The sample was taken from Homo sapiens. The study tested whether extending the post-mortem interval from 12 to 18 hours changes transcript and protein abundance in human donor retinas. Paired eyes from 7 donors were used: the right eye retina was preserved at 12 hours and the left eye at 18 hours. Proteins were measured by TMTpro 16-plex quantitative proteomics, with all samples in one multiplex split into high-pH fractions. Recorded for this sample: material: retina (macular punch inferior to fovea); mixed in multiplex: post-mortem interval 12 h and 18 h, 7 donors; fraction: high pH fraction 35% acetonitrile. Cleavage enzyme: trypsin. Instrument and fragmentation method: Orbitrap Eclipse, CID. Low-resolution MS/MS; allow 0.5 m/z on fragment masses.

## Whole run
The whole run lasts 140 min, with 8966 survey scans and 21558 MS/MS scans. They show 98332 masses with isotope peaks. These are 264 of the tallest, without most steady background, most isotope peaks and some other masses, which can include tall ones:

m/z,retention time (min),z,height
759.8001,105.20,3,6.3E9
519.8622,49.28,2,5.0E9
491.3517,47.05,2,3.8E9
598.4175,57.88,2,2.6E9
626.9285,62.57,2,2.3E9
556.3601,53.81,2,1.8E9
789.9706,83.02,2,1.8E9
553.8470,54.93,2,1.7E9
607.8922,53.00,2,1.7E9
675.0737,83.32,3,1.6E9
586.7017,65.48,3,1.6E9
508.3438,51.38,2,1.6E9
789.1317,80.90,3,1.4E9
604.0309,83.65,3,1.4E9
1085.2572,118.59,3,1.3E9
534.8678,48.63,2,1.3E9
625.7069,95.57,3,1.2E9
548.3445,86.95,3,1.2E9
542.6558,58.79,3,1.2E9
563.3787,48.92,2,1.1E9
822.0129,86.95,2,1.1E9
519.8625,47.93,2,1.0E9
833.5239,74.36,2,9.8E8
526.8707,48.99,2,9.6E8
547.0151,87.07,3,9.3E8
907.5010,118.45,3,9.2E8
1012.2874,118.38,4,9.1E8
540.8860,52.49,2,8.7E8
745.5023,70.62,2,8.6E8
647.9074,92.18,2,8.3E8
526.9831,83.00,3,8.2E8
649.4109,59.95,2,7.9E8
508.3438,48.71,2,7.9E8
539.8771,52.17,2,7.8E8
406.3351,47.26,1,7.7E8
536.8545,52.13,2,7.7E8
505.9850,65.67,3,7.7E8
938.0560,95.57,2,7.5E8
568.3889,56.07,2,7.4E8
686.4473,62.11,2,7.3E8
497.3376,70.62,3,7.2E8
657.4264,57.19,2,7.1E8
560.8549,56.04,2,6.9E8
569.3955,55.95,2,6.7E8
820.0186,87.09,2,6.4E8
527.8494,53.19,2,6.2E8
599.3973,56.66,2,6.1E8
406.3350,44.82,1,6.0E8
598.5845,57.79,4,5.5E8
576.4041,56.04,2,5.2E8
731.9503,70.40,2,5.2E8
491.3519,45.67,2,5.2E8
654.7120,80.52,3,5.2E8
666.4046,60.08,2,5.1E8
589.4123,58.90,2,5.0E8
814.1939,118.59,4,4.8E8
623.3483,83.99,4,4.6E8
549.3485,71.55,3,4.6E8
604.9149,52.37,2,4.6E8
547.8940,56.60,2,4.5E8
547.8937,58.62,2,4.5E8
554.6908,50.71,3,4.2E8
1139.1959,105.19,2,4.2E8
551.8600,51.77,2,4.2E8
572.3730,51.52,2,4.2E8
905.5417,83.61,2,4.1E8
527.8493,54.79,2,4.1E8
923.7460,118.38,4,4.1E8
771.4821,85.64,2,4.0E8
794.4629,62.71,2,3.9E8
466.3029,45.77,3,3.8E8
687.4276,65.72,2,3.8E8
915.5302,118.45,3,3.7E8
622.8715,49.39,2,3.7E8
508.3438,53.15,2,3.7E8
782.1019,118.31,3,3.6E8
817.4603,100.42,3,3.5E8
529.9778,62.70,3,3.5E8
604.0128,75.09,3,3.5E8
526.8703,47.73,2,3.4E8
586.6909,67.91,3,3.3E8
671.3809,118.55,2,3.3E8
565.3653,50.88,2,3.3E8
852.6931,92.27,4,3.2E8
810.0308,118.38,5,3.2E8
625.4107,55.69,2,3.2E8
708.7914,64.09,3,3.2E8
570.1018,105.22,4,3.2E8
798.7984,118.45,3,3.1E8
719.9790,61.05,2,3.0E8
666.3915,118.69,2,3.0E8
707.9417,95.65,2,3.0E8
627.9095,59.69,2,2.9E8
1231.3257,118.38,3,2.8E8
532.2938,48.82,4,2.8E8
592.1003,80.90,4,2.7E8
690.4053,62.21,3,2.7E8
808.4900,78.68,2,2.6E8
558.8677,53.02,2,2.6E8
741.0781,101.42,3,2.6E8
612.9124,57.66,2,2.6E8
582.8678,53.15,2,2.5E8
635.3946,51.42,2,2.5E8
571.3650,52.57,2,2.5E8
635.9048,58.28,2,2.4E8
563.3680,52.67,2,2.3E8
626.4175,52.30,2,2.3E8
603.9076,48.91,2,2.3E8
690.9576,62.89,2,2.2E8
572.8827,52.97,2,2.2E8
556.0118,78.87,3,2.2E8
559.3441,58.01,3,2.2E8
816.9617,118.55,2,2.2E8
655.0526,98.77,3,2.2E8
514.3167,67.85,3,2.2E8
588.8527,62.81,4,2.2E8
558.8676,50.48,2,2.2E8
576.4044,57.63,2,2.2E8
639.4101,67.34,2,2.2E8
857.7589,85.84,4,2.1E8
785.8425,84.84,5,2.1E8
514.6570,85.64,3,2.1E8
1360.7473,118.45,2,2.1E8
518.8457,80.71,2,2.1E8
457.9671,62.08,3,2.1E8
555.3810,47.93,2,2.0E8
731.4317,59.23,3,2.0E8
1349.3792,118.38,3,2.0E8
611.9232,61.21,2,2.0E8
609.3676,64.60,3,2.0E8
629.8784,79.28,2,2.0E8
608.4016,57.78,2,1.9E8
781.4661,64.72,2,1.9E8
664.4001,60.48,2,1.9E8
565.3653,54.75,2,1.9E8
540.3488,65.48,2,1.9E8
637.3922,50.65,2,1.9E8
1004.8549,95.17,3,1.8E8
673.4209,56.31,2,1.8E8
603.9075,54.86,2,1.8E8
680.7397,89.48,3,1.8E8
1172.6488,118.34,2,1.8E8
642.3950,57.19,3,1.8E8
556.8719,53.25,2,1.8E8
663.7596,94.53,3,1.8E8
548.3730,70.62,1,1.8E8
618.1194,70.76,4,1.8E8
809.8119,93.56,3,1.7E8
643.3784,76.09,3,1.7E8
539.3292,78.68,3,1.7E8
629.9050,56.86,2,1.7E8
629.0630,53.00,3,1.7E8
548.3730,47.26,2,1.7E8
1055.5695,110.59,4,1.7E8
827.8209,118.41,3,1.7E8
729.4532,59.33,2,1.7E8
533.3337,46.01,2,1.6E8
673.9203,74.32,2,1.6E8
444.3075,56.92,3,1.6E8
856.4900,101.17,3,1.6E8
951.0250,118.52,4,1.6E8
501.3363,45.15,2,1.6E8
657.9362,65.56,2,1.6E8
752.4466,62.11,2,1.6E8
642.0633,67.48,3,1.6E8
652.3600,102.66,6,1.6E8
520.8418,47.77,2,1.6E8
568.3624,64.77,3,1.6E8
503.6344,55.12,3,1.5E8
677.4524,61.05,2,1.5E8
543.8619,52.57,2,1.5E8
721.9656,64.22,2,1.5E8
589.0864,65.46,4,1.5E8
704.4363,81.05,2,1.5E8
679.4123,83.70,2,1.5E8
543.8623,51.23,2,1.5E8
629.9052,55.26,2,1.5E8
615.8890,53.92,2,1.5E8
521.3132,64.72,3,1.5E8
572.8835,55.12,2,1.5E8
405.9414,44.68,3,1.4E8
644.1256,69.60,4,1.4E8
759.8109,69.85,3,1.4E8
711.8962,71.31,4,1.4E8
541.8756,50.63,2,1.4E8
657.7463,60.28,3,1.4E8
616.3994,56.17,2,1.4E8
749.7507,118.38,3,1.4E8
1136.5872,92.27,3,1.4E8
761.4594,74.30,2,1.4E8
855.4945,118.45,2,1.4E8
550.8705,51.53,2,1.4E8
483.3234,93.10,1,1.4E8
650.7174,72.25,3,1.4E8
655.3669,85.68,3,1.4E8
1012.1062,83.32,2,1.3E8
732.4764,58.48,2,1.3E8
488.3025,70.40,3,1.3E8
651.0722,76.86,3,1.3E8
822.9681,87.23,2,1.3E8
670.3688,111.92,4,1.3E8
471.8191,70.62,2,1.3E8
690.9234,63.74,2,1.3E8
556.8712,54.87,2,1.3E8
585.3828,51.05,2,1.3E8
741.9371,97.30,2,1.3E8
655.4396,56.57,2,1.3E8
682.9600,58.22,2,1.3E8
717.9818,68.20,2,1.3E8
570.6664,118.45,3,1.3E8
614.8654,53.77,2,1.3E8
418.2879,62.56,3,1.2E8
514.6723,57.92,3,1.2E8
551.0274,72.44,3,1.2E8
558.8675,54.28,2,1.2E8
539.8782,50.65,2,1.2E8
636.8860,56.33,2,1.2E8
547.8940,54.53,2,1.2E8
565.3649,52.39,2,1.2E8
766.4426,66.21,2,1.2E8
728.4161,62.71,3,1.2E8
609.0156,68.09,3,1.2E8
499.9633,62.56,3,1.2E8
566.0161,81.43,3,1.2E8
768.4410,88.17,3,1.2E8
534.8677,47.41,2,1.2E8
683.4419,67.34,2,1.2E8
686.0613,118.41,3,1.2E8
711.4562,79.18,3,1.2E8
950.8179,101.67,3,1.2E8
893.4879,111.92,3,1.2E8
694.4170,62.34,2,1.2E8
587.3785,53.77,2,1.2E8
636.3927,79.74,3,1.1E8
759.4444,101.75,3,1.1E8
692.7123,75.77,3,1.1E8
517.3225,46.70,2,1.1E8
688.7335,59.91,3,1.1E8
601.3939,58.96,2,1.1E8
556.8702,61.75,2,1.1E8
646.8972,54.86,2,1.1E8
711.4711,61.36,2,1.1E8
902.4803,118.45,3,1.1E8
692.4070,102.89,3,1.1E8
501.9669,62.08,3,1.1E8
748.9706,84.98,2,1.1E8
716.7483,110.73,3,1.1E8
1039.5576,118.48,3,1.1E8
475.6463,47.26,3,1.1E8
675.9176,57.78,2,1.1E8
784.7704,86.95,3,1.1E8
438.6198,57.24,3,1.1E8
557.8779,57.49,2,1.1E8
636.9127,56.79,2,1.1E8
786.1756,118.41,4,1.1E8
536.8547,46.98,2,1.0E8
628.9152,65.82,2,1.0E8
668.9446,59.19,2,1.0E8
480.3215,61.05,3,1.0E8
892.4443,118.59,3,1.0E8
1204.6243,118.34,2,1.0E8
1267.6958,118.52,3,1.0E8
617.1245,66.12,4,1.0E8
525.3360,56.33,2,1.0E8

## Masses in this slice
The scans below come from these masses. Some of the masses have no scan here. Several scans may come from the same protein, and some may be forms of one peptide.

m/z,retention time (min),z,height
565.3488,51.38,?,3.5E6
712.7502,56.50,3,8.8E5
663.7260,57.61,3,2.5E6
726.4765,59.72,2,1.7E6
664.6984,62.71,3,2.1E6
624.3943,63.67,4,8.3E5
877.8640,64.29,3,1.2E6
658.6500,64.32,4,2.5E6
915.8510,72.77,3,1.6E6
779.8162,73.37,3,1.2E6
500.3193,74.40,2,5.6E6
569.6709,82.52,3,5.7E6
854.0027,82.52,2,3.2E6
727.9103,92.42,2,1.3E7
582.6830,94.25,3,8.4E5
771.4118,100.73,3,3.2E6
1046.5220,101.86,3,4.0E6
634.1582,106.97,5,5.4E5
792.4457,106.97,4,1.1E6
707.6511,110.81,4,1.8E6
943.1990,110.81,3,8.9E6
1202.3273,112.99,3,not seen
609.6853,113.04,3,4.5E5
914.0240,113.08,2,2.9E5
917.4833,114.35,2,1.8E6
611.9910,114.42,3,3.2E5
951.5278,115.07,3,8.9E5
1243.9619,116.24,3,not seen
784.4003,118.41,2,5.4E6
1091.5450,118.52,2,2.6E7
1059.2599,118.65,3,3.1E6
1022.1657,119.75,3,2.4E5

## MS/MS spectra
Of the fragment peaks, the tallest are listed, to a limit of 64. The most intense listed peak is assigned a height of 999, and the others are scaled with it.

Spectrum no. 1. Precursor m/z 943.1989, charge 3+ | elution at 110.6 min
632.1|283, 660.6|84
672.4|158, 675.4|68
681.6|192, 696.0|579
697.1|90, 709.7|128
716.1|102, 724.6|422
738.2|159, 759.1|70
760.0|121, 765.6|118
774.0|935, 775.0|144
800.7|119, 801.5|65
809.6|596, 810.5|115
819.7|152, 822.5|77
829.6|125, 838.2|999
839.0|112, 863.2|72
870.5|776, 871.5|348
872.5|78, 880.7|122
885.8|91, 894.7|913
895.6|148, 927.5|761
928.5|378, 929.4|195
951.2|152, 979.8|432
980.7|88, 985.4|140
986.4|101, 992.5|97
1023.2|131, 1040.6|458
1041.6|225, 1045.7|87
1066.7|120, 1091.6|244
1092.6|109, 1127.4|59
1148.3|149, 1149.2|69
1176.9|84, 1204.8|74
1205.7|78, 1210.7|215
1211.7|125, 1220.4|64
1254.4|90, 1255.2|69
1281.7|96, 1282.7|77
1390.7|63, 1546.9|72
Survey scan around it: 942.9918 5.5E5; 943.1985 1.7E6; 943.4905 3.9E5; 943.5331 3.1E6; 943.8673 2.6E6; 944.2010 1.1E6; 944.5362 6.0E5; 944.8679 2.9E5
Peak assignments: y5 at 672.4 | y7 +PT at 870.5 | y8 +G at 927.5 | y9 +I at 1040.6 | y11 +GI at 1210.7 | y12 +A at 1281.7 | b4 at 675.4 | b5 +F at 822.5 | b7 +GL at 992.5 | b8 +V at 1091.6 | b9 +N at 1205.7 | b10++ +N at 660.6 | b11 +A at 1390.7 | b11++ at 696.0 | b12++ +G at 724.6 | b13 +V at 1546.9 | b13++ at 774.0 | b14++ +A at 809.6 | b15++ +G at 838.2 | b16++ +I at 894.7 | b17++ +I at 951.2 | b18++ +G at 979.8 | b21++ +PTP at 1127.4 | b22++ +W at 1220.4 | y7 M+1 at 871.5 | y8 M+1 at 928.5 | y9 M+1 at 1041.6 | b8 M+1 at 1092.6 | y11 M+1 at 1211.7 | y12 M+1 at 1282.7
Candidate: [+304.2071]-EAGLFGLVNNAGVAGIIGPTPWLTR
Certainty: 99%

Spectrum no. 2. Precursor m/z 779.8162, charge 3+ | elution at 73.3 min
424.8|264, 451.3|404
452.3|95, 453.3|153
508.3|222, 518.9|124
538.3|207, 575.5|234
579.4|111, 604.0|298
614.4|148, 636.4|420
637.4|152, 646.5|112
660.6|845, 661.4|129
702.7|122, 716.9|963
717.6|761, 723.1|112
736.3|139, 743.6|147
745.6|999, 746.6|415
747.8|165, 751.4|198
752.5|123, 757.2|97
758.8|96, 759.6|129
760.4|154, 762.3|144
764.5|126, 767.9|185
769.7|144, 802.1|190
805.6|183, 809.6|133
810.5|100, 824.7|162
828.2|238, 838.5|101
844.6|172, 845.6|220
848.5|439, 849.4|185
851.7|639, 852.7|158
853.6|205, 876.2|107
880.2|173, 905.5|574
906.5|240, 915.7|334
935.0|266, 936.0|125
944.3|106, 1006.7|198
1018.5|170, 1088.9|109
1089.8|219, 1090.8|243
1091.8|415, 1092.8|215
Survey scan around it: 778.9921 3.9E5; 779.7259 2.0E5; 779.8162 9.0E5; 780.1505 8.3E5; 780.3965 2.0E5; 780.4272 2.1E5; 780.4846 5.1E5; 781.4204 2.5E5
Peak assignments: y1 +K[+304.2071] at 451.3 | y2 +G at 508.3 | y3 +A at 579.4 | y4 +G at 636.4 | y5 +N[+0.9840] at 751.4 | y6 +P at 848.5 | y7 +G at 905.5 | y7++ at 453.3 | y8 +L at 1018.5 | b4++ at 518.9 | b5++ +L at 575.5 | b6++ +G at 604.0 | b7++ +L at 660.6 | b8++ +L at 716.9 | b9++ +G at 745.6 | b11++ +PN[+0.9840] at 851.7 | b12++ +G at 880.2 | b13++ +A at 915.7 | b14++ +G at 944.3 | y1 M+1 at 452.3 | y4 M+1 at 637.4 | y5 M+1 at 752.5 | y6 M+1 at 849.4
Candidate: [+304.2071]-K[+304.2071]GEILGLLGPN[+0.9840]GAGK[+304.2071]
Certainty: 99%

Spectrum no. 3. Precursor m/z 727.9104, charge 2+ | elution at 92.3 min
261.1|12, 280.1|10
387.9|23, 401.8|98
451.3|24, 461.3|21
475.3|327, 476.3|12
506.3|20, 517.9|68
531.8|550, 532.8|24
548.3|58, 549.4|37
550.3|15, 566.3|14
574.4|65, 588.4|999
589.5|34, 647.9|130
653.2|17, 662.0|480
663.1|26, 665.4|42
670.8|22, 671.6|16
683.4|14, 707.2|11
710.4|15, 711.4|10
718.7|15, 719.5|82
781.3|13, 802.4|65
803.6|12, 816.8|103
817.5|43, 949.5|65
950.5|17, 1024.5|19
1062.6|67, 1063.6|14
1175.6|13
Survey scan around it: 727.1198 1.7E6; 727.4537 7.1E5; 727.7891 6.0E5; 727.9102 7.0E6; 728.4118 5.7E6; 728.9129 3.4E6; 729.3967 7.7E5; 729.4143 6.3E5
Peak assignments: y2 +FN at 280.1 | y4 +IL at 506.3 | b3 +[+304.2071]-VNF at 665.4 | b4 +H at 802.4 | b4++ at 401.8 | b5 +F at 949.5 | b5++ at 475.3 | b6 +I at 1062.6 | b6++ at 531.8 | b7 +L at 1175.6 | b7++ at 588.4 | b8++ +F at 662.0 | b4 M+1 at 803.6 | b5 M+1 at 950.5 | b6 M+1 at 1063.6
Candidate: [+304.2071]-VNFHFILFN
Certainty: 99%

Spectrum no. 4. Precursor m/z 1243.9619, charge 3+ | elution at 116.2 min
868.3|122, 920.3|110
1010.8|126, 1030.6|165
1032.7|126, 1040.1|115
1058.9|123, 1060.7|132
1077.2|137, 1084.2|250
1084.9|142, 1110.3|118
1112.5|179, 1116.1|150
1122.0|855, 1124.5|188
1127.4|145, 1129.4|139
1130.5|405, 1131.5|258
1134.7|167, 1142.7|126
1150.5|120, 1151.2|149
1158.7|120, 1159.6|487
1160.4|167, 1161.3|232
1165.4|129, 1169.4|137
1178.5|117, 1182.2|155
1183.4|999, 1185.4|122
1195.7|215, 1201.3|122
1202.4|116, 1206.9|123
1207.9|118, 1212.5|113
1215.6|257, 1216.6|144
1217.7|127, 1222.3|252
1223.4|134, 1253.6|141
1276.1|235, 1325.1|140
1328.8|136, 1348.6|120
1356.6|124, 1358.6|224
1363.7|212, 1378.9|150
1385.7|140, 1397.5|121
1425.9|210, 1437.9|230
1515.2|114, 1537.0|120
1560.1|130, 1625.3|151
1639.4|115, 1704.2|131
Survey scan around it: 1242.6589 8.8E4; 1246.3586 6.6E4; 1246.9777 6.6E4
Peak assignments: -
Candidate: none found

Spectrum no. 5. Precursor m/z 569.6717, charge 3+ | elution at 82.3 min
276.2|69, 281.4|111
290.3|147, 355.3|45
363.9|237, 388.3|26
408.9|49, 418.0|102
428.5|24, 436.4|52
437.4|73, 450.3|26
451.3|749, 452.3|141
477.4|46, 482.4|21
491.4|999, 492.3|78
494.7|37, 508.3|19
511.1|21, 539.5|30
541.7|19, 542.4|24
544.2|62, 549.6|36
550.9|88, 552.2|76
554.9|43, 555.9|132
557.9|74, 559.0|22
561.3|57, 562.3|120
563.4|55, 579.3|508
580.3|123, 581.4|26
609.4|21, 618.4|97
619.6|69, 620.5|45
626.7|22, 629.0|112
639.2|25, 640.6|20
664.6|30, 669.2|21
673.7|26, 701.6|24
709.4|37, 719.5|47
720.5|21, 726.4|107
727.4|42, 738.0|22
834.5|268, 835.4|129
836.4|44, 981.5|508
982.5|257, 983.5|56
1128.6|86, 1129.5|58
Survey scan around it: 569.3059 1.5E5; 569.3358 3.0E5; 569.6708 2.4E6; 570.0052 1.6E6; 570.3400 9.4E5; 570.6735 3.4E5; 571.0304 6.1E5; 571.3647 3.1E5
Peak assignments: y1 +K[+304.2071] at 451.3 | y2 +Q at 579.3 | y2++ at 290.3 | y3 +F at 726.4 | y3++ at 363.9 | y4++ +F at 437.4 | y5++ +D at 494.7 | b3 +[+304.2071]-LTV at 618.4 | b4 +T at 719.5 | b5 +D at 834.5 | b5++ at 418.0 | b6 +F at 981.5 | b7 +F at 1128.6 | b8++ +Q at 629.0 | y2-H2O at 561.3 | y2-NH3 at 562.3 | y3-NH3 at 709.4 | b7-H2O++ at 555.9 | b6++ or a2 at 491.4 | y1 M+1 at 452.3 | y2-NH3 M+1 at 563.4 | y2 M+1 at 580.3 | b4 M+1 at 720.5 | y3 M+1 at 727.4 | b5 M+1 at 835.4 | b6 M+1 at 982.5 | b7 M+1 at 1129.5
Candidate: [+304.2071]-LTVTDFFQK[+304.2071]
Certainty: 99%

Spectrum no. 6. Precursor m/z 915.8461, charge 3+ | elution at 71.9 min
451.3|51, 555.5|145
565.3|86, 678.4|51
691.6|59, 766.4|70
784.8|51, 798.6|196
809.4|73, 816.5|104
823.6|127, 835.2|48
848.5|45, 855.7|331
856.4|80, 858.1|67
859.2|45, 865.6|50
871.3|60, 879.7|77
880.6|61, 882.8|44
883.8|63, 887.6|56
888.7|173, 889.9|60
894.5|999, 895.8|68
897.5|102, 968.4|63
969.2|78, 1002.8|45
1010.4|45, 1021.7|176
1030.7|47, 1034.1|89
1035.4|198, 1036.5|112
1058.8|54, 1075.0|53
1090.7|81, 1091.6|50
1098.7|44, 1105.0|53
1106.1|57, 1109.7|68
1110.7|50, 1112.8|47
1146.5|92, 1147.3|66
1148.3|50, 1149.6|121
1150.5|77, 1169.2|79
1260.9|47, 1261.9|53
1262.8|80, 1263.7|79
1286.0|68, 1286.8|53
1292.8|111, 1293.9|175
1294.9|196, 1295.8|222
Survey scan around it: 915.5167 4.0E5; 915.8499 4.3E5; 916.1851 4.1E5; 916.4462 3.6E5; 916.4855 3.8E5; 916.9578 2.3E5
Peak assignments: y1 +K[+304.2071] at 451.3 | y2 +N at 565.3 | y3 +L at 678.4 | y4 +M at 809.4 | b4 at 1109.7 | b4++ at 555.5 | b8++ at 798.6 | b9++ +N[+0.9840] at 855.7 | b11++ +PE at 969.2 | y6 or y12++ at 1035.4 | b4 M+1 at 1110.7
Candidate: [+304.2071]-MQLK[+304.2071]PM[+15.9949]EIN[+0.9840]PEMLNK[+304.2071]
Certainty: 85%

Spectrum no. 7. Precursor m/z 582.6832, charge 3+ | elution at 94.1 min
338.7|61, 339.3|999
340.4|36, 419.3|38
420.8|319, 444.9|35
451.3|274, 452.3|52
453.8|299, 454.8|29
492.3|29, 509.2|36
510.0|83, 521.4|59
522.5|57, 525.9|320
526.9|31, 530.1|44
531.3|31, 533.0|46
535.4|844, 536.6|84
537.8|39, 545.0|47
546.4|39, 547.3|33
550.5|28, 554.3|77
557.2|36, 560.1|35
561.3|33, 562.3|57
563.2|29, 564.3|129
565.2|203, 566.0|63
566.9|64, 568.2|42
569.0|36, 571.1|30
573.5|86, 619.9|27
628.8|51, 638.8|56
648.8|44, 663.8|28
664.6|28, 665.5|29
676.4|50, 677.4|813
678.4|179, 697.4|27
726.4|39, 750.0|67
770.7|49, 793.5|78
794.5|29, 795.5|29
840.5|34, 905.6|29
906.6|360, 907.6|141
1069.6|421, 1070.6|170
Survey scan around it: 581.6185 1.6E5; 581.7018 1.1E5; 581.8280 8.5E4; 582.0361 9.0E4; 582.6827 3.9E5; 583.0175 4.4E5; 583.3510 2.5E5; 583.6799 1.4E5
Peak assignments: y1 +K[+304.2071] at 451.3 | y3 +PE at 677.4 | y3++ at 339.3 | y4 +Y at 840.5 | y4++ at 420.8 | b4 at 793.5 | b5 +L at 906.6 | b5++ at 453.8 | b6 +Y at 1069.6 | b6++ at 535.4 | y2-H2O at 562.3 | y1 M+1 at 452.3 | y3 M+1 at 678.4 | b4 M+1 at 794.5 | b5 M+1 at 907.6 | b6 M+1 at 1070.6
Candidate: [+304.2071]-LFDLLYPEK[+304.2071]
Certainty: 98%

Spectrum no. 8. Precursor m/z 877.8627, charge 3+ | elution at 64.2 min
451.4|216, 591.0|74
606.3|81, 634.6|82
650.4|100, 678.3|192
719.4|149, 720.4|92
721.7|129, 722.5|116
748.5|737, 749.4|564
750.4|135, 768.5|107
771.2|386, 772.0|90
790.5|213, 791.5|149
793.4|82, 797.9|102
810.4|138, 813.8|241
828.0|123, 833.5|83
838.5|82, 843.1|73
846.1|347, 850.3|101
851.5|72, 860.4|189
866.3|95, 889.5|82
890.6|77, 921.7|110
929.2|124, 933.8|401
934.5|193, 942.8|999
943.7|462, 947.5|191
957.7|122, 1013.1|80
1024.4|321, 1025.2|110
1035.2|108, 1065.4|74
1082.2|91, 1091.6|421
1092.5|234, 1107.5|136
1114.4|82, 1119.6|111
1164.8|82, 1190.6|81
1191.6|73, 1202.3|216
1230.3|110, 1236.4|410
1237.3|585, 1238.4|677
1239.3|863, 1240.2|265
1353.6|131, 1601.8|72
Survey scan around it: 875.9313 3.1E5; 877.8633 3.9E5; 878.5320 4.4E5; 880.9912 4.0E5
Peak assignments: y1 +K[+304.2071] at 451.4 | y4 +PSI at 748.5 | y5++ +K[+304.2071] at 591.0 | y6++ +S at 634.6 | y8++ +SS at 721.7 | y9++ +V at 771.2 | y12++ +VSD at 921.7 | b3 +[+304.2071]-TSI at 606.3 | b4 +L at 719.4 | b5 +A at 790.5 | b6 +V at 889.5 | b8 +SD at 1091.6 | b9 +V at 1190.6 | b13++ at 942.8 | b13-H2O++ at 933.8 | b16-H2O++ at 1082.2 | b8 M+1 at 1092.5 | b9 M+1 at 1191.6
Candidate: [+304.2071]-TSILAVSDVSSSK[+304.2071]PSIK[+304.2071]
Certainty: 99%

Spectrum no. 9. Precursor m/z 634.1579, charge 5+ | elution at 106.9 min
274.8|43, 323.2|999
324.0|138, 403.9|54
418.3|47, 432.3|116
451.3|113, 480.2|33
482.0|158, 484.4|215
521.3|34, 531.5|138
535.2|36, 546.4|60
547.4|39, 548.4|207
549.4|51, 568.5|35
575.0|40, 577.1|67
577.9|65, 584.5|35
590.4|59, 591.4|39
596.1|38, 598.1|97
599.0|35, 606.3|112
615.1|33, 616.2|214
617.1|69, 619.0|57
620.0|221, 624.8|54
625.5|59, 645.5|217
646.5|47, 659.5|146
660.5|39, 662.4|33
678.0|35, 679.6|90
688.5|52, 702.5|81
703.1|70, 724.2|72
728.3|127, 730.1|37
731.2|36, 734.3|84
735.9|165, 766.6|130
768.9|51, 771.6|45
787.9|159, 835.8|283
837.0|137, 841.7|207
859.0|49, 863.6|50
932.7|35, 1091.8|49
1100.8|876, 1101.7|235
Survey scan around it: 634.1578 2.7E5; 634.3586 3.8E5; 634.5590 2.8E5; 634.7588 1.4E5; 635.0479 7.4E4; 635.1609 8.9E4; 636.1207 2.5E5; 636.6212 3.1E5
Peak assignments: y1 +K[+304.2071] at 451.3 | y2 +P at 548.4 | y3 +P at 645.5 | y3++ at 323.2 | y6++ +PPQ at 484.4 | y17+++ at 735.9 | y19+++ +GV at 787.9 | b3 +[+304.2071]-AAV at 546.4 | b4 +L at 659.5 | b6 +FG at 863.6 | b6++ at 432.3 | b7++ +V at 482.0 | b18++ at 1100.8 | b8++ or y2-NH3 at 531.5 | y2 M+1 at 549.4 | y3 M+1 at 646.5 | b4 M+1 at 660.5
Candidate: [+304.2071]-AAVLFGVVNTVAC[+57.0215]LDHLDPPQPPK[+304.2071]
Certainty: 99%

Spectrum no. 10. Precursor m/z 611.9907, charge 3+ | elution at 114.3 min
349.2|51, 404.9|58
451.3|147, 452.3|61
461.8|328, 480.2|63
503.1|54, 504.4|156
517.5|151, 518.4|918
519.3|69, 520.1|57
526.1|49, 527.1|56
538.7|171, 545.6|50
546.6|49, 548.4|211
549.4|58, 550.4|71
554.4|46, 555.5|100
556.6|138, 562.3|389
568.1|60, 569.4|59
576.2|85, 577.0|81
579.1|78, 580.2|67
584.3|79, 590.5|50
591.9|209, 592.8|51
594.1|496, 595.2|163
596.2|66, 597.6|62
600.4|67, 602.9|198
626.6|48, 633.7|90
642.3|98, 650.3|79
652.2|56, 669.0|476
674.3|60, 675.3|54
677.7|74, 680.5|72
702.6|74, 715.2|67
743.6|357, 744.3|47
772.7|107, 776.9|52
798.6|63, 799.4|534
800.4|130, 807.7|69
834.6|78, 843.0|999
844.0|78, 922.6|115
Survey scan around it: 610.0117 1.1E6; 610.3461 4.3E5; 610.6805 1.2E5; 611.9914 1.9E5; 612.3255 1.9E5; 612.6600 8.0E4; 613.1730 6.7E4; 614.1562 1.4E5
Peak assignments: y3 +QAM at 349.2 | y4 +M at 480.2 | y6 +TA at 652.2 | y7 +F at 799.4 | b2 +[+304.2071]-LV at 517.5 | b3 +Y at 680.5 | b5 +QN at 922.6 | b6++ +I at 518.4 | b7++ +F at 591.9 | b8++ +T at 642.3 | b10++ +AM at 743.6 | b12++ +QA at 843.0 | b8-H2O++ at 633.7 | b9-H2O++ at 669.0 | y7 M+1 at 800.4
Candidate: [+304.2071]-LVYQNIFTAMQAM
Certainty: 90%

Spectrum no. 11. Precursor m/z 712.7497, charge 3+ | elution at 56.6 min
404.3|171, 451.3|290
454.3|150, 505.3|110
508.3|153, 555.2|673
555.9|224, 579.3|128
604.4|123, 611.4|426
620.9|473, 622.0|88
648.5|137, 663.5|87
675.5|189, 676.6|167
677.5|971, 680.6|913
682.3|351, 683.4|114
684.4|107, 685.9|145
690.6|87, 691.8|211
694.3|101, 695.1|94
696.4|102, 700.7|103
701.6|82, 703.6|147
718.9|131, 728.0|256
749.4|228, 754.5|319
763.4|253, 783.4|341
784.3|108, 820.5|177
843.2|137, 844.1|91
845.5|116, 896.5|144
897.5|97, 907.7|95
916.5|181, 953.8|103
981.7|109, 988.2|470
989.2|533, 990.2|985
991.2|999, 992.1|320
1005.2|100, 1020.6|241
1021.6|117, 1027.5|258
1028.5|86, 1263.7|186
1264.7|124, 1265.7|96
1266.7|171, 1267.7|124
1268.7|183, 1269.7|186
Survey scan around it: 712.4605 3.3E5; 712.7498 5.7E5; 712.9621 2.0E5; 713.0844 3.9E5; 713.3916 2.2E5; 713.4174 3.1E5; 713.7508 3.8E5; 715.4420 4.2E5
Peak assignments: y1 +K[+304.2071] at 451.3 | y2 +C[+57.0215] at 611.4 | y3 +A at 682.3 | y4 +T at 783.4 | y5 +L at 896.5 | y6 +M at 1027.5 | b3 +[+304.2071]-K[+304.2071]AV at 907.7 | b3++ at 454.3 | b5++ +SD at 555.2 | b6++ +M at 620.9 | b7++ +L at 677.5 | b8++ +T at 728.0 | b9++ +A at 763.4 | b8-H2O++ at 718.9 | b9-H2O++ at 754.5 | y3 M+1 at 683.4 | y4 M+1 at 784.3 | y5 M+1 at 897.5 | y6 M+1 at 1028.5
Candidate: [+304.2071]-K[+304.2071]AVSDMLTAC[+57.0215]K[+304.2071]
Certainty: 99%

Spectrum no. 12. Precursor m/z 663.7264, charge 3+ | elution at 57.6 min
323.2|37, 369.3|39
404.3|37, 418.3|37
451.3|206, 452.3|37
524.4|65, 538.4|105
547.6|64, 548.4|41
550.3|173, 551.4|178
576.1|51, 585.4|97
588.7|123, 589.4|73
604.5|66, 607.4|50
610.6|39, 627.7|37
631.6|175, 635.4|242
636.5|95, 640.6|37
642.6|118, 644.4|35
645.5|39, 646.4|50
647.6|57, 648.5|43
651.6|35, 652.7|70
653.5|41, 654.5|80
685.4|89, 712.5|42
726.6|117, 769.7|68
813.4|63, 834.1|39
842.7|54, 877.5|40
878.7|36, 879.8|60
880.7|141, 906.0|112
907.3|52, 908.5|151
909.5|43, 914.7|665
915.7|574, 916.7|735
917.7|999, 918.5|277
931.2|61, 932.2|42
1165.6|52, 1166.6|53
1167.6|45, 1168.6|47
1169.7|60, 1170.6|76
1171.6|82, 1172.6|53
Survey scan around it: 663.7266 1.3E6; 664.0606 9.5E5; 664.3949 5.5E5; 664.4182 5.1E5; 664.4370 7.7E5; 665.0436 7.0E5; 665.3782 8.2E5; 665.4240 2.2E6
Peak assignments: y1 +K[+304.2071] at 451.3 | y2 +S at 538.4 | y3 +F at 685.4 | y4 +Q at 813.4 | b4++ at 588.7 | b6++ +QF at 726.6 | y1 M+1 at 452.3
Candidate: [+304.2071]-K[+304.2071]FYEQFSK[+304.2071]
Certainty: 90%

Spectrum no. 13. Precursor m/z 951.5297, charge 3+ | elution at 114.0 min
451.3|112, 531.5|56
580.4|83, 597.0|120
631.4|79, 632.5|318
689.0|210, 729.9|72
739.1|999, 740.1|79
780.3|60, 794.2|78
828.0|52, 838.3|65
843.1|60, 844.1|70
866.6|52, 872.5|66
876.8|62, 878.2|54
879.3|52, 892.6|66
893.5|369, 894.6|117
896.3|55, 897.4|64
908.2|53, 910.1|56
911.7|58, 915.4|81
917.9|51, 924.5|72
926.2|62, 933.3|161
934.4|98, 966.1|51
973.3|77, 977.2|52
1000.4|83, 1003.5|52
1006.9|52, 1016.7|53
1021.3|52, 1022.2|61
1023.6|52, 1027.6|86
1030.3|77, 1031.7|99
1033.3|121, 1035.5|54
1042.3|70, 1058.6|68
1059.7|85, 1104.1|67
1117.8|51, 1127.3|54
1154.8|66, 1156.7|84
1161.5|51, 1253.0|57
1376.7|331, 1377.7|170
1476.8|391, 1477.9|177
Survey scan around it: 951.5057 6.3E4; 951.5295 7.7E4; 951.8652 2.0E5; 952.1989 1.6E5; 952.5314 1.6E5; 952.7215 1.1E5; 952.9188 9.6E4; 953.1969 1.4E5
Peak assignments: y1 +K[+304.2071] at 451.3 | y2 +E at 580.4 | y10 at 1476.8 | y10++ at 739.1 | b4 at 780.3 | b5 +I at 893.5 | b8++ +PAM at 597.0 | b9++ +A at 632.5 | b10 +I at 1376.7 | b10++ at 689.0 | y5-NH3 at 892.6 | y10-H2O++ at 729.9 | b5 M+1 at 894.6 | b10 M+1 at 1377.7 | y10 M+1 at 1477.9
Candidate: [+304.2071]-IC[+57.0215]MAIPAMAIPPLIM[+15.9949]DTLEK[+304.2071]
Certainty: 90%

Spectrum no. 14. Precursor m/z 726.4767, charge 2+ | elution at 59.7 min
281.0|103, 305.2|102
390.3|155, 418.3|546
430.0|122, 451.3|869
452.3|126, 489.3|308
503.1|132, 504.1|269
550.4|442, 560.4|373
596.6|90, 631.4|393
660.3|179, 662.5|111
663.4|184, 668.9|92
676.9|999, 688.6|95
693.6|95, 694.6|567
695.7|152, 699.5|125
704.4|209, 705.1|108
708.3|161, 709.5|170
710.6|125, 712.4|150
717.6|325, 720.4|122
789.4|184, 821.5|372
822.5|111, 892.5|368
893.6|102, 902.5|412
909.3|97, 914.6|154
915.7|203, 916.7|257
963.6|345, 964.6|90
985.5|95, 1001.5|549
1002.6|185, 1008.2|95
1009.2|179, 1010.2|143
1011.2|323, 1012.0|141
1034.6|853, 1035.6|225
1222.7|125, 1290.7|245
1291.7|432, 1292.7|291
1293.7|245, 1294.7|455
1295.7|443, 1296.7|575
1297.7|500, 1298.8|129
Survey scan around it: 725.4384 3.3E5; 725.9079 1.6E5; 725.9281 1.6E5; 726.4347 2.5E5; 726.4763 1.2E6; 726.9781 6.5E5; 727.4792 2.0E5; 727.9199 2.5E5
Peak assignments: y1 +K[+304.2071] at 451.3 | y4 +SGI at 708.3 | y5 +L at 821.5 | y6 +A at 892.5 | y7 +A at 963.6 | y8 +A at 1034.6 | b1 +[+304.2071]-L at 418.3 | b2 +A at 489.3 | b3 +A at 560.4 | b4 +A at 631.4 | b8 at 1001.5 | a1 at 390.3 | precursor-H2O++ at 717.6 | y1 M+1 at 452.3 | y5 M+1 at 822.5 | y6 M+1 at 893.6 | y7 M+1 at 964.6 | b8 M+1 at 1002.6 | y8 M+1 at 1035.6
Candidate: [+304.2071]-LAAALSGIK[+304.2071]
Certainty: 99%

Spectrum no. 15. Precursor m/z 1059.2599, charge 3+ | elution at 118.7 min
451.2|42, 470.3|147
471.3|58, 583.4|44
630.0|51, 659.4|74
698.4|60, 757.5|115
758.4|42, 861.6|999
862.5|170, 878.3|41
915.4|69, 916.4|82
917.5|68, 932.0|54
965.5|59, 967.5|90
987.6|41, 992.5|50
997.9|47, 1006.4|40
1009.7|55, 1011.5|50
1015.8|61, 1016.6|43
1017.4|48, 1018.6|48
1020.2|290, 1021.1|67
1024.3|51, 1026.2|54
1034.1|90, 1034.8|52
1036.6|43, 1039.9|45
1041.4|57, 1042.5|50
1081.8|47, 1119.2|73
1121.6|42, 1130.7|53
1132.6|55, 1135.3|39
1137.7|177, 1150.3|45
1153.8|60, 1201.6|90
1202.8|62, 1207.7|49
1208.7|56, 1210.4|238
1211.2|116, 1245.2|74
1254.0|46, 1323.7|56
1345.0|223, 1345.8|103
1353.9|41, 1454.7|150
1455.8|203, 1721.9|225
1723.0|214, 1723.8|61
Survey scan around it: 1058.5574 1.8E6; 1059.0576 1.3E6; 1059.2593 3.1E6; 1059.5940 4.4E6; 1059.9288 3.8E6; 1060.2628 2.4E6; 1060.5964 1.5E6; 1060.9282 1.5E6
Peak assignments: y4 at 470.3 | y5 +L at 583.4 | y7 +SS at 757.5 | y11 at 1137.7 | y14 +PGY at 1454.7 | b4 at 659.4 | b13 at 1721.9 | b13++ at 861.6 | b16++ +PGY at 1020.2 | b19++ +GPI at 1153.8 | b20++ +I at 1210.4 | b23++ +SSL at 1353.9 | b23-H2O++ at 1345.0 | y4 M+1 at 471.3 | y7 M+1 at 758.4 | b13 M+1 at 1723.0
Candidate: [+304.2071]-LVAAPLFELYDNAPGYGPIISSLPQLL
Certainty: 90%

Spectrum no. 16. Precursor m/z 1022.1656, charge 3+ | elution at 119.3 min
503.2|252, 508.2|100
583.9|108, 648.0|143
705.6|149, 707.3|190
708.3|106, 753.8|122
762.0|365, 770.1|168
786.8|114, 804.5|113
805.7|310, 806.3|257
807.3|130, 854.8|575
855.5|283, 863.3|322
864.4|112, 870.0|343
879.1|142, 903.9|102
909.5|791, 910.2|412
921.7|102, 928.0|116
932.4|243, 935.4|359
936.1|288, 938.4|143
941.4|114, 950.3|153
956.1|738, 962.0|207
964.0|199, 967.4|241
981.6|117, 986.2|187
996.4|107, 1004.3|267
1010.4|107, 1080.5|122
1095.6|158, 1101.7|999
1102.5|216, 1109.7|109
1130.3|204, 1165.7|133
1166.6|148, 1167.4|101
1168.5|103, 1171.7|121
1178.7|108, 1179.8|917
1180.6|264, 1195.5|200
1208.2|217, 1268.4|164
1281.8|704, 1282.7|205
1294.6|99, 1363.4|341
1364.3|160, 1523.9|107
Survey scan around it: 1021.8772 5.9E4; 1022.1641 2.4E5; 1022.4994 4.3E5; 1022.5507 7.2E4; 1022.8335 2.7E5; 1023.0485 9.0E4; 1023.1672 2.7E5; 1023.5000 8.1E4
Peak assignments: y4 at 503.2 | y6 +GF at 707.3 | y7 +V at 806.3 | y8 +G at 863.3 | y9 +F at 1010.4 | y11 +GQ at 1195.5 | b6 at 967.4 | b7 +Q at 1095.6 | b8 +A at 1166.6 | b10 +GA at 1294.6 | b12++ +DI at 762.0 | b13++ +S at 805.7 | b14++ +M[+15.9949] at 879.1 | b15++ +I at 935.4 | b16++ +G at 964.0 | b18++ +QF at 1101.7 | b19++ +G at 1130.3 | b20++ +V at 1179.8 | b21++ +G at 1208.2 | b22++ +F at 1281.8 | b23++ +Y at 1363.4 | b14-H2O++ at 870.0 | y6 M+1 at 708.3 | y7 M+1 at 807.3 | y8 M+1 at 864.4 | b8 M+1 at 1167.4
Candidate: [+304.2071]-AFMEALQAGADISM[+15.9949]IGQFGVGFYSAY
Certainty: 90%

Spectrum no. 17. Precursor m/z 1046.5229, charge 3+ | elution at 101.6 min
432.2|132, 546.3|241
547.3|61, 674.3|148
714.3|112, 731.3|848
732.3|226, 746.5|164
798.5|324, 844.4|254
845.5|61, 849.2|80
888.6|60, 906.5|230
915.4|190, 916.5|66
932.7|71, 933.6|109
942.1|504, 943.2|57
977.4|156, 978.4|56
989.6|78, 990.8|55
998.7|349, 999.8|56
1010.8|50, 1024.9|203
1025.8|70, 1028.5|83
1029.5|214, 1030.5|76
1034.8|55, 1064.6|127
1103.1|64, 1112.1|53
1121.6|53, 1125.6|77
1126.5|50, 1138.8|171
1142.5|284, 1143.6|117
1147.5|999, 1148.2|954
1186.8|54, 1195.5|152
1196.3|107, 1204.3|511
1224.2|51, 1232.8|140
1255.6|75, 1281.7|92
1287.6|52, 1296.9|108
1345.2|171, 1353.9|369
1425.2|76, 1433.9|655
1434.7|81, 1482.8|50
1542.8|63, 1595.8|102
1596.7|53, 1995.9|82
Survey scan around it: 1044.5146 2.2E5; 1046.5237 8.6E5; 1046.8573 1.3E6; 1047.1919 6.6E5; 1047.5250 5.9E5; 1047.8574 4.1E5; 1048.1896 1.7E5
Peak assignments: y3 +C[+57.0215]PR at 432.2 | y5 +QN at 674.3 | y6 +G at 731.3 | y7 +L at 844.4 | y8 +A at 915.4 | y9 +N at 1029.5 | y10 +L at 1142.5 | y11 +I at 1255.6 | y14 +TDA at 1542.8 | b4 at 746.5 | b5 +C[+57.0215] at 906.5 | b7 +AS at 1064.6 | b8 +G at 1121.6 | b9 +C[+57.0215] at 1281.7 | b11 +SN at 1482.8 | b12 +I at 1595.8 | b12++ at 798.5 | b13++ +T at 849.2 | b15++ +DA at 942.1 | b16 +I at 1995.9 | b16++ at 998.7 | b18++ +LN at 1112.1 | b19++ +A at 1147.5 | b20++ +L at 1204.3 | b21++ +G at 1232.8 | b23++ +QN at 1353.9 | b24++ +C[+57.0215] at 1433.9 | y6-NH3 at 714.3 | y10-NH3 at 1125.6 | y19-H2O++ at 1028.5 | b16-H2O++ at 989.6 | b18-H2O++ at 1103.1 | b19-H2O++ at 1138.8 | b2 or y4 at 546.3 | b22++ or y24++ at 1296.9 | b23-H2O++ or b23-NH3++ at 1345.2 | y6 M+1 at 732.3 | y7 M+1 at 845.5 | y8 M+1 at 916.5 | y9 M+1 at 1030.5 | y10-NH3 M+1 at 1126.5 | y10 M+1 at 1143.6 | b12 M+1 at 1596.7
Candidate: [+304.2071]-LQSLC[+57.0215]ASGC[+57.0215]SNITDAILNALGQNC[+57.0215]PR
Certainty: 99%

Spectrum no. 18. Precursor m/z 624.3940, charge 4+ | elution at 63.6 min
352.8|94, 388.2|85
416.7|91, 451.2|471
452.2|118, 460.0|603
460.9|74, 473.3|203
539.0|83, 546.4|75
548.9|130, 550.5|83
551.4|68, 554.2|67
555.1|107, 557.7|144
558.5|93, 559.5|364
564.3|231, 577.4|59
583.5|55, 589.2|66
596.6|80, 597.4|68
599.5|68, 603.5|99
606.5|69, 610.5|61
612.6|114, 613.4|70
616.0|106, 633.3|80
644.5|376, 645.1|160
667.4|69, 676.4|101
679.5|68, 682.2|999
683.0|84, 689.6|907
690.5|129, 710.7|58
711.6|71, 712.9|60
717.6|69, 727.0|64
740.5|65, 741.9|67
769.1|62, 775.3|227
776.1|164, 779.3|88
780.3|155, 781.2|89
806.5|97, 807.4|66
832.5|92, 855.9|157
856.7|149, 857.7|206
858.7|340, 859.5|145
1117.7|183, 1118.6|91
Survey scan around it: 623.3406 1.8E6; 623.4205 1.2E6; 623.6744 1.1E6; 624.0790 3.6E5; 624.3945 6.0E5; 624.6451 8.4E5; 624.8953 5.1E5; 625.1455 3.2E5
Peak assignments: y1 +K[+304.2071] at 451.2 | y2 +L at 564.3 | y4 +NQ at 806.5 | y7 +PTL at 1117.7 | y7++ at 559.5 | b4 at 633.3 | b6 +AQ at 832.5 | b7++ +L at 473.3 | b8++ +K[+304.2071] at 689.6 | y2-H2O at 546.4 | a5 at 676.4 | y1 M+1 at 452.2 | y7 M+1 at 1118.6
Candidate: [+304.2071]-TVGAAQLK[+304.2071]PTLNQLK[+304.2071]
Certainty: 99%

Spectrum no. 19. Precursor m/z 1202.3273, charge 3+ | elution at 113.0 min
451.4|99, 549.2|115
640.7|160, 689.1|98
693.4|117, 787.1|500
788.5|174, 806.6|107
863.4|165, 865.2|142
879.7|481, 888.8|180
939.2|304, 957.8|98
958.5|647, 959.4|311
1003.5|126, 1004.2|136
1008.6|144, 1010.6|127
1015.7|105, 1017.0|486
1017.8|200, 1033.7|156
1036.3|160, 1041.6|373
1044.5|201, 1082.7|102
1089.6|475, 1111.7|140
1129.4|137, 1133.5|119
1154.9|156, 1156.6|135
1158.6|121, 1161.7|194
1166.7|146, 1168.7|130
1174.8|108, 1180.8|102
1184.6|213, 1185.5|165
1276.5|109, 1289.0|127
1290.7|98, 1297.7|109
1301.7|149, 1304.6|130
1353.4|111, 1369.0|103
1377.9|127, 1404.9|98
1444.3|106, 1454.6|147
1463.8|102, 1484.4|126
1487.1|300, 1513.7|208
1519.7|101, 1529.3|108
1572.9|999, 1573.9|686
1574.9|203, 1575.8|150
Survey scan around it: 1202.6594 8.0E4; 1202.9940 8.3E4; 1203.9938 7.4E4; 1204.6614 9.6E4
Peak assignments: y1 +K[+304.2071] at 451.4 | y3 +LE at 693.4 | y4 +L at 806.6 | y6 +NL at 1033.7 | y7 +Q at 1161.7 | y9++ +SQ at 689.1 | y11 +PV at 1572.9 | y11++ at 787.1 | y13++ +GV at 865.2 | y16++ +SLT at 1015.7 | y18++ +YD at 1154.9 | b5 at 863.4 | b6 +F at 1010.6 | b7 +T at 1111.7 | b8 +W at 1297.7 | b13++ at 939.2 | b15++ +GV at 1017.0 | b18++ +PVS at 1158.6 | b14-H2O++ at 958.5 | y4-H2O or b10++ at 788.5 | y24++ or b24++ at 1513.7 | y11 M+1 at 1573.9
Candidate: [+304.2071]-QM[+15.9949]GLLFTWYDSLTGVPVSQQNLLLEK[+304.2071]
Certainty: 99%

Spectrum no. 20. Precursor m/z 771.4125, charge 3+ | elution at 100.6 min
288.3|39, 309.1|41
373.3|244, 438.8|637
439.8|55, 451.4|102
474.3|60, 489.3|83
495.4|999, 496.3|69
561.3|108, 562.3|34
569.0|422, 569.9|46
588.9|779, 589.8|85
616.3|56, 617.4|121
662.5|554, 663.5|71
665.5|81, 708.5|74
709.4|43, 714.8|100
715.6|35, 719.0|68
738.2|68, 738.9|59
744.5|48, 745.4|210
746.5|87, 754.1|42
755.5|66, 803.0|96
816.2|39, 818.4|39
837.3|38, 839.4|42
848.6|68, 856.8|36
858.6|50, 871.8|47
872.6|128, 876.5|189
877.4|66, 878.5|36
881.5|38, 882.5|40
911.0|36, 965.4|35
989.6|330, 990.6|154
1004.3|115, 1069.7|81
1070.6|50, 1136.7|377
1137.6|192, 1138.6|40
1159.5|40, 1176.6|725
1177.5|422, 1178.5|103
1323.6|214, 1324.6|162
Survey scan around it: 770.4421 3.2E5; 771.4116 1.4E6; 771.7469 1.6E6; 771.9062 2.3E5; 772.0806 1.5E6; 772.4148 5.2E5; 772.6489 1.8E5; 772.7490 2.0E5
Peak assignments: y2 +LR at 288.3 | y3 +W at 474.3 | y4 +S at 561.3 | y5 +F at 708.5 | y6 +E at 837.3 | y7 +Q at 965.4 | y9 +PN at 1176.6 | y9++ at 588.9 | y10 +F at 1323.6 | y10++ at 662.5 | y11++ +L at 719.0 | b2 +[+304.2071]-AI at 489.3 | b3 +Q at 617.4 | b4 +Q at 745.4 | b4++ at 373.3 | b5 +M at 876.5 | b5++ at 438.8 | b6 +L at 989.6 | b6++ at 495.4 | b7 +F at 1136.7 | b7++ at 569.0 | b11++ at 803.0 | b15++ at 1069.7 | y9-NH3 at 1159.5 | y13-H2O++ at 839.4 | b9-H2O++ at 665.5 | b13-H2O++ at 911.0 | b14-H2O++ at 1004.3 | y4 M+1 at 562.3 | y5 M+1 at 709.4 | b4 M+1 at 746.5 | b5 M+1 at 877.4 | b6 M+1 at 990.6 | b7 M+1 at 1137.6 | y9 M+1 at 1177.5 | y10 M+1 at 1324.6
Candidate: [+304.2071]-AIQQMLFPNQEFSWLR
Certainty: 99%

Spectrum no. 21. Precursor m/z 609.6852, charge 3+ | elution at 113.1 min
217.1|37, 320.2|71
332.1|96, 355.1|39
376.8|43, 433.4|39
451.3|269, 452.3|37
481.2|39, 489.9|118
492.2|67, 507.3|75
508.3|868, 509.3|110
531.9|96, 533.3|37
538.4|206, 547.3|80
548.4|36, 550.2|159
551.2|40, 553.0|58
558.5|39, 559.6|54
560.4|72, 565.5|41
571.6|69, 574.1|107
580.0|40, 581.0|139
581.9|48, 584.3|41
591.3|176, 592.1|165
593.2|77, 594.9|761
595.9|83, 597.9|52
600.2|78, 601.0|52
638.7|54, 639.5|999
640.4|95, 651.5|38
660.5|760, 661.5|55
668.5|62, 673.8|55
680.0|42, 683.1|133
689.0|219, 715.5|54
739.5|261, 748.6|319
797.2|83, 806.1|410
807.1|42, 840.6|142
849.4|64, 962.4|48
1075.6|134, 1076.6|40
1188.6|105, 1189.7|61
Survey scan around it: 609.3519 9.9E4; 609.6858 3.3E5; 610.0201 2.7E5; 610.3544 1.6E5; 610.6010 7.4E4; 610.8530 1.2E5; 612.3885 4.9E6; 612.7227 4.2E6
Peak assignments: y1 +K[+304.2071] at 451.3 | y2 +G at 508.3 | y3 +M at 639.5 | y3++ at 320.2 | y4++ +I at 376.8 | y6++ +LI at 489.9 | y9++ +PLF at 668.5 | y11++ +QF at 806.1 | b2 +TD at 217.1 | b4 +QF at 492.2 | b7 +PLF at 849.4 | b8 +L at 962.4 | b9 +I at 1075.6 | b9++ at 538.4 | b10 +I at 1188.6 | b10++ at 594.9 | b11++ +M at 660.5 | b12++ +G at 689.0 | b12-H2O++ at 680.0 | y1 M+1 at 452.3 | y2 M+1 at 509.3 | y3 M+1 at 640.4 | b9 M+1 at 1076.6 | b10 M+1 at 1189.7
Candidate: TDQFPLFLIIMGK[+304.2071]
Certainty: 99%

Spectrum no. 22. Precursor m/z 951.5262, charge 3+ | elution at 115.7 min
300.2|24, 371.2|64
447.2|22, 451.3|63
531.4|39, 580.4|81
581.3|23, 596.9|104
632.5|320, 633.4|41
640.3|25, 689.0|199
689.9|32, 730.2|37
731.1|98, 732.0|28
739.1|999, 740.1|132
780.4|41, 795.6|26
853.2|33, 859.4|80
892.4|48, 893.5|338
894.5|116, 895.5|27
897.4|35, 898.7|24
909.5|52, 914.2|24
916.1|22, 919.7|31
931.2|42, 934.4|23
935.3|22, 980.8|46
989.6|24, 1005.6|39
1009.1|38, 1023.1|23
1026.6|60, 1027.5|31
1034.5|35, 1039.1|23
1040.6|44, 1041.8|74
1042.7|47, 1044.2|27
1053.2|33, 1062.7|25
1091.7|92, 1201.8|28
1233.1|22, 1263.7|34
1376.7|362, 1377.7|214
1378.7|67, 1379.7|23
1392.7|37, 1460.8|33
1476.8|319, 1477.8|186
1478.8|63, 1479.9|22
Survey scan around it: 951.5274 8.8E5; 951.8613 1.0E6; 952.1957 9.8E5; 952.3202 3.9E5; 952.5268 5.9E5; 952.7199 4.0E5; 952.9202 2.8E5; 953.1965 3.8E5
Same precursor as scan 13, but 2 min later. The peaks in common include scan 13's b8++, b9++, b10, b10++, y1, y2, y10 and y10++.
Peak assignments: y1 +K[+304.2071] at 451.3 | y2 +E at 580.4 | y5 +DTL at 909.5 | y10 at 1476.8 | y10++ at 739.1 | y11++ +I at 795.6 | b4 at 780.4 | b5 +I at 893.5 | b8++ +PAM at 596.9 | b9 +A at 1263.7 | b9++ at 632.5 | b10 +I at 1376.7 | b10++ at 689.0 | b19++ at 1201.8 | y2 M+1 at 581.3 | b5 M+1 at 894.5 | b10 M+1 at 1377.7 | y10 M+1 at 1477.8
Candidate: [+304.2071]-IC[+57.0215]MAIPAMAIPPLIM[+15.9949]DTLEK[+304.2071]
Certainty: 90%

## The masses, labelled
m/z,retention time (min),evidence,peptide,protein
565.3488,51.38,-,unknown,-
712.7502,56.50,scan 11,[+304.2071]-K[+304.2071]AVSDMLTAC[+57.0215]K[+304.2071],TLN2
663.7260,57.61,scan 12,[+304.2071]-K[+304.2071]FYEQFSK[+304.2071],HSP90AA1
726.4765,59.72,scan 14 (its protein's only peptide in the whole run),[+304.2071]-LAAALSGIK[+304.2071],ERVK13-1 (rests on one peptide)
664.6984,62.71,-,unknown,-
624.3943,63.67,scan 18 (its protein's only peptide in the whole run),[+304.2071]-TVGAAQLK[+304.2071]PTLNQLK[+304.2071],WNK2 (rests on one peptide)
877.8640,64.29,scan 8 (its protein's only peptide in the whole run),[+304.2071]-TSILAVSDVSSSK[+304.2071]PSIK[+304.2071],ZNF638 (rests on one peptide)
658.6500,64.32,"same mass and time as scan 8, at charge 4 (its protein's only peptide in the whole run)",[+304.2071]-TSILAVSDVSSSK[+304.2071]PSIK[+304.2071],ZNF638 (rests on one peptide)
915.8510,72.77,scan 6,[+304.2071]-MQLK[+304.2071]PM[+15.9949]EIN[+0.9840]PEMLNK[+304.2071],UCHL1
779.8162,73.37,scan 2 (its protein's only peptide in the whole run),[+304.2071]-K[+304.2071]GEILGLLGPN[+0.9840]GAGK[+304.2071],ABCA5 (rests on one peptide)
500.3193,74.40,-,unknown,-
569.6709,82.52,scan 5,[+304.2071]-LTVTDFFQK[+304.2071],RHPN2
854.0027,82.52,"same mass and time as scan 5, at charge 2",[+304.2071]-LTVTDFFQK[+304.2071],RHPN2
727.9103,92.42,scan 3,[+304.2071]-VNFHFILFN,UCHL1
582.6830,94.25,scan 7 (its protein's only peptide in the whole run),[+304.2071]-LFDLLYPEK[+304.2071],MED23 (rests on one peptide)
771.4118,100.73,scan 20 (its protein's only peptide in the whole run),[+304.2071]-AIQQMLFPNQEFSWLR,SLC38A3 (rests on one peptide)
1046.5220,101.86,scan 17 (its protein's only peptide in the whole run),[+304.2071]-LQSLC[+57.0215]ASGC[+57.0215]SNITDAILNALGQNC[+57.0215]PR,FBXL20 (rests on one peptide)
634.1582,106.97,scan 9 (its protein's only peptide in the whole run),[+304.2071]-AAVLFGVVNTVAC[+57.0215]LDHLDPPQPPK[+304.2071],HHATL (rests on one peptide)
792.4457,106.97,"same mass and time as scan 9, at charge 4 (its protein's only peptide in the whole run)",[+304.2071]-AAVLFGVVNTVAC[+57.0215]LDHLDPPQPPK[+304.2071],HHATL (rests on one peptide)
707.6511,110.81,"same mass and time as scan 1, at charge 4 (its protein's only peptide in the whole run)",[+304.2071]-EAGLFGLVNNAGVAGIIGPTPWLTR,RDH5 (rests on one peptide)
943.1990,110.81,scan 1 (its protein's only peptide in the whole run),[+304.2071]-EAGLFGLVNNAGVAGIIGPTPWLTR,RDH5 (rests on one peptide)
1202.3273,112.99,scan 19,[+304.2071]-QM[+15.9949]GLLFTWYDSLTGVPVSQQNLLLEK[+304.2071],RHPN2
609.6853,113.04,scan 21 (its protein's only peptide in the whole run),TDQFPLFLIIMGK[+304.2071],FAF1 (rests on one peptide)
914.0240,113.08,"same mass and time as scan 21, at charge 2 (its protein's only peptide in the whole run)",TDQFPLFLIIMGK[+304.2071],FAF1 (rests on one peptide)
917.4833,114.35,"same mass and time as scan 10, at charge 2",[+304.2071]-LVYQNIFTAMQAM,GNA11 (or a close relative)
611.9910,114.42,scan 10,[+304.2071]-LVYQNIFTAMQAM,GNA11 (or a close relative)
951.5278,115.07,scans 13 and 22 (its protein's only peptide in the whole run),[+304.2071]-IC[+57.0215]MAIPAMAIPPLIM[+15.9949]DTLEK[+304.2071],SFXN3 (rests on one peptide)
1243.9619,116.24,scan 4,unknown,-
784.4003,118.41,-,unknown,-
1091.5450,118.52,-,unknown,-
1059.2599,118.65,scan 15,[+304.2071]-LVAAPLFELYDNAPGYGPIISSLPQLL,NUDT21
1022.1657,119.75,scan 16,[+304.2071]-AFMEALQAGADISM[+15.9949]IGQFGVGFYSAY,HSP90AA1 (or a close relative)

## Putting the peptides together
- Scans 3 and 6: 2 peptides of Ubiquitin carboxyl-terminal hydrolase isozyme L1 (UCHL1, P09936). These scans cover residues 1-15 and 158-166 of its 223 residues.
- Scans 5 and 19: 2 peptides of Rhophilin-2 (RHPN2, Q8IUC4). These scans cover residues 191-216 and 490-498 of its 686 residues.
- Scans 12 and 16: 2 peptides of Heat shock protein HSP 90-alpha (HSP90AA1, P07900). These scans cover residues 117-142 and 436-443 of its 732 residues. 1 of the peptides could also come from a close relative.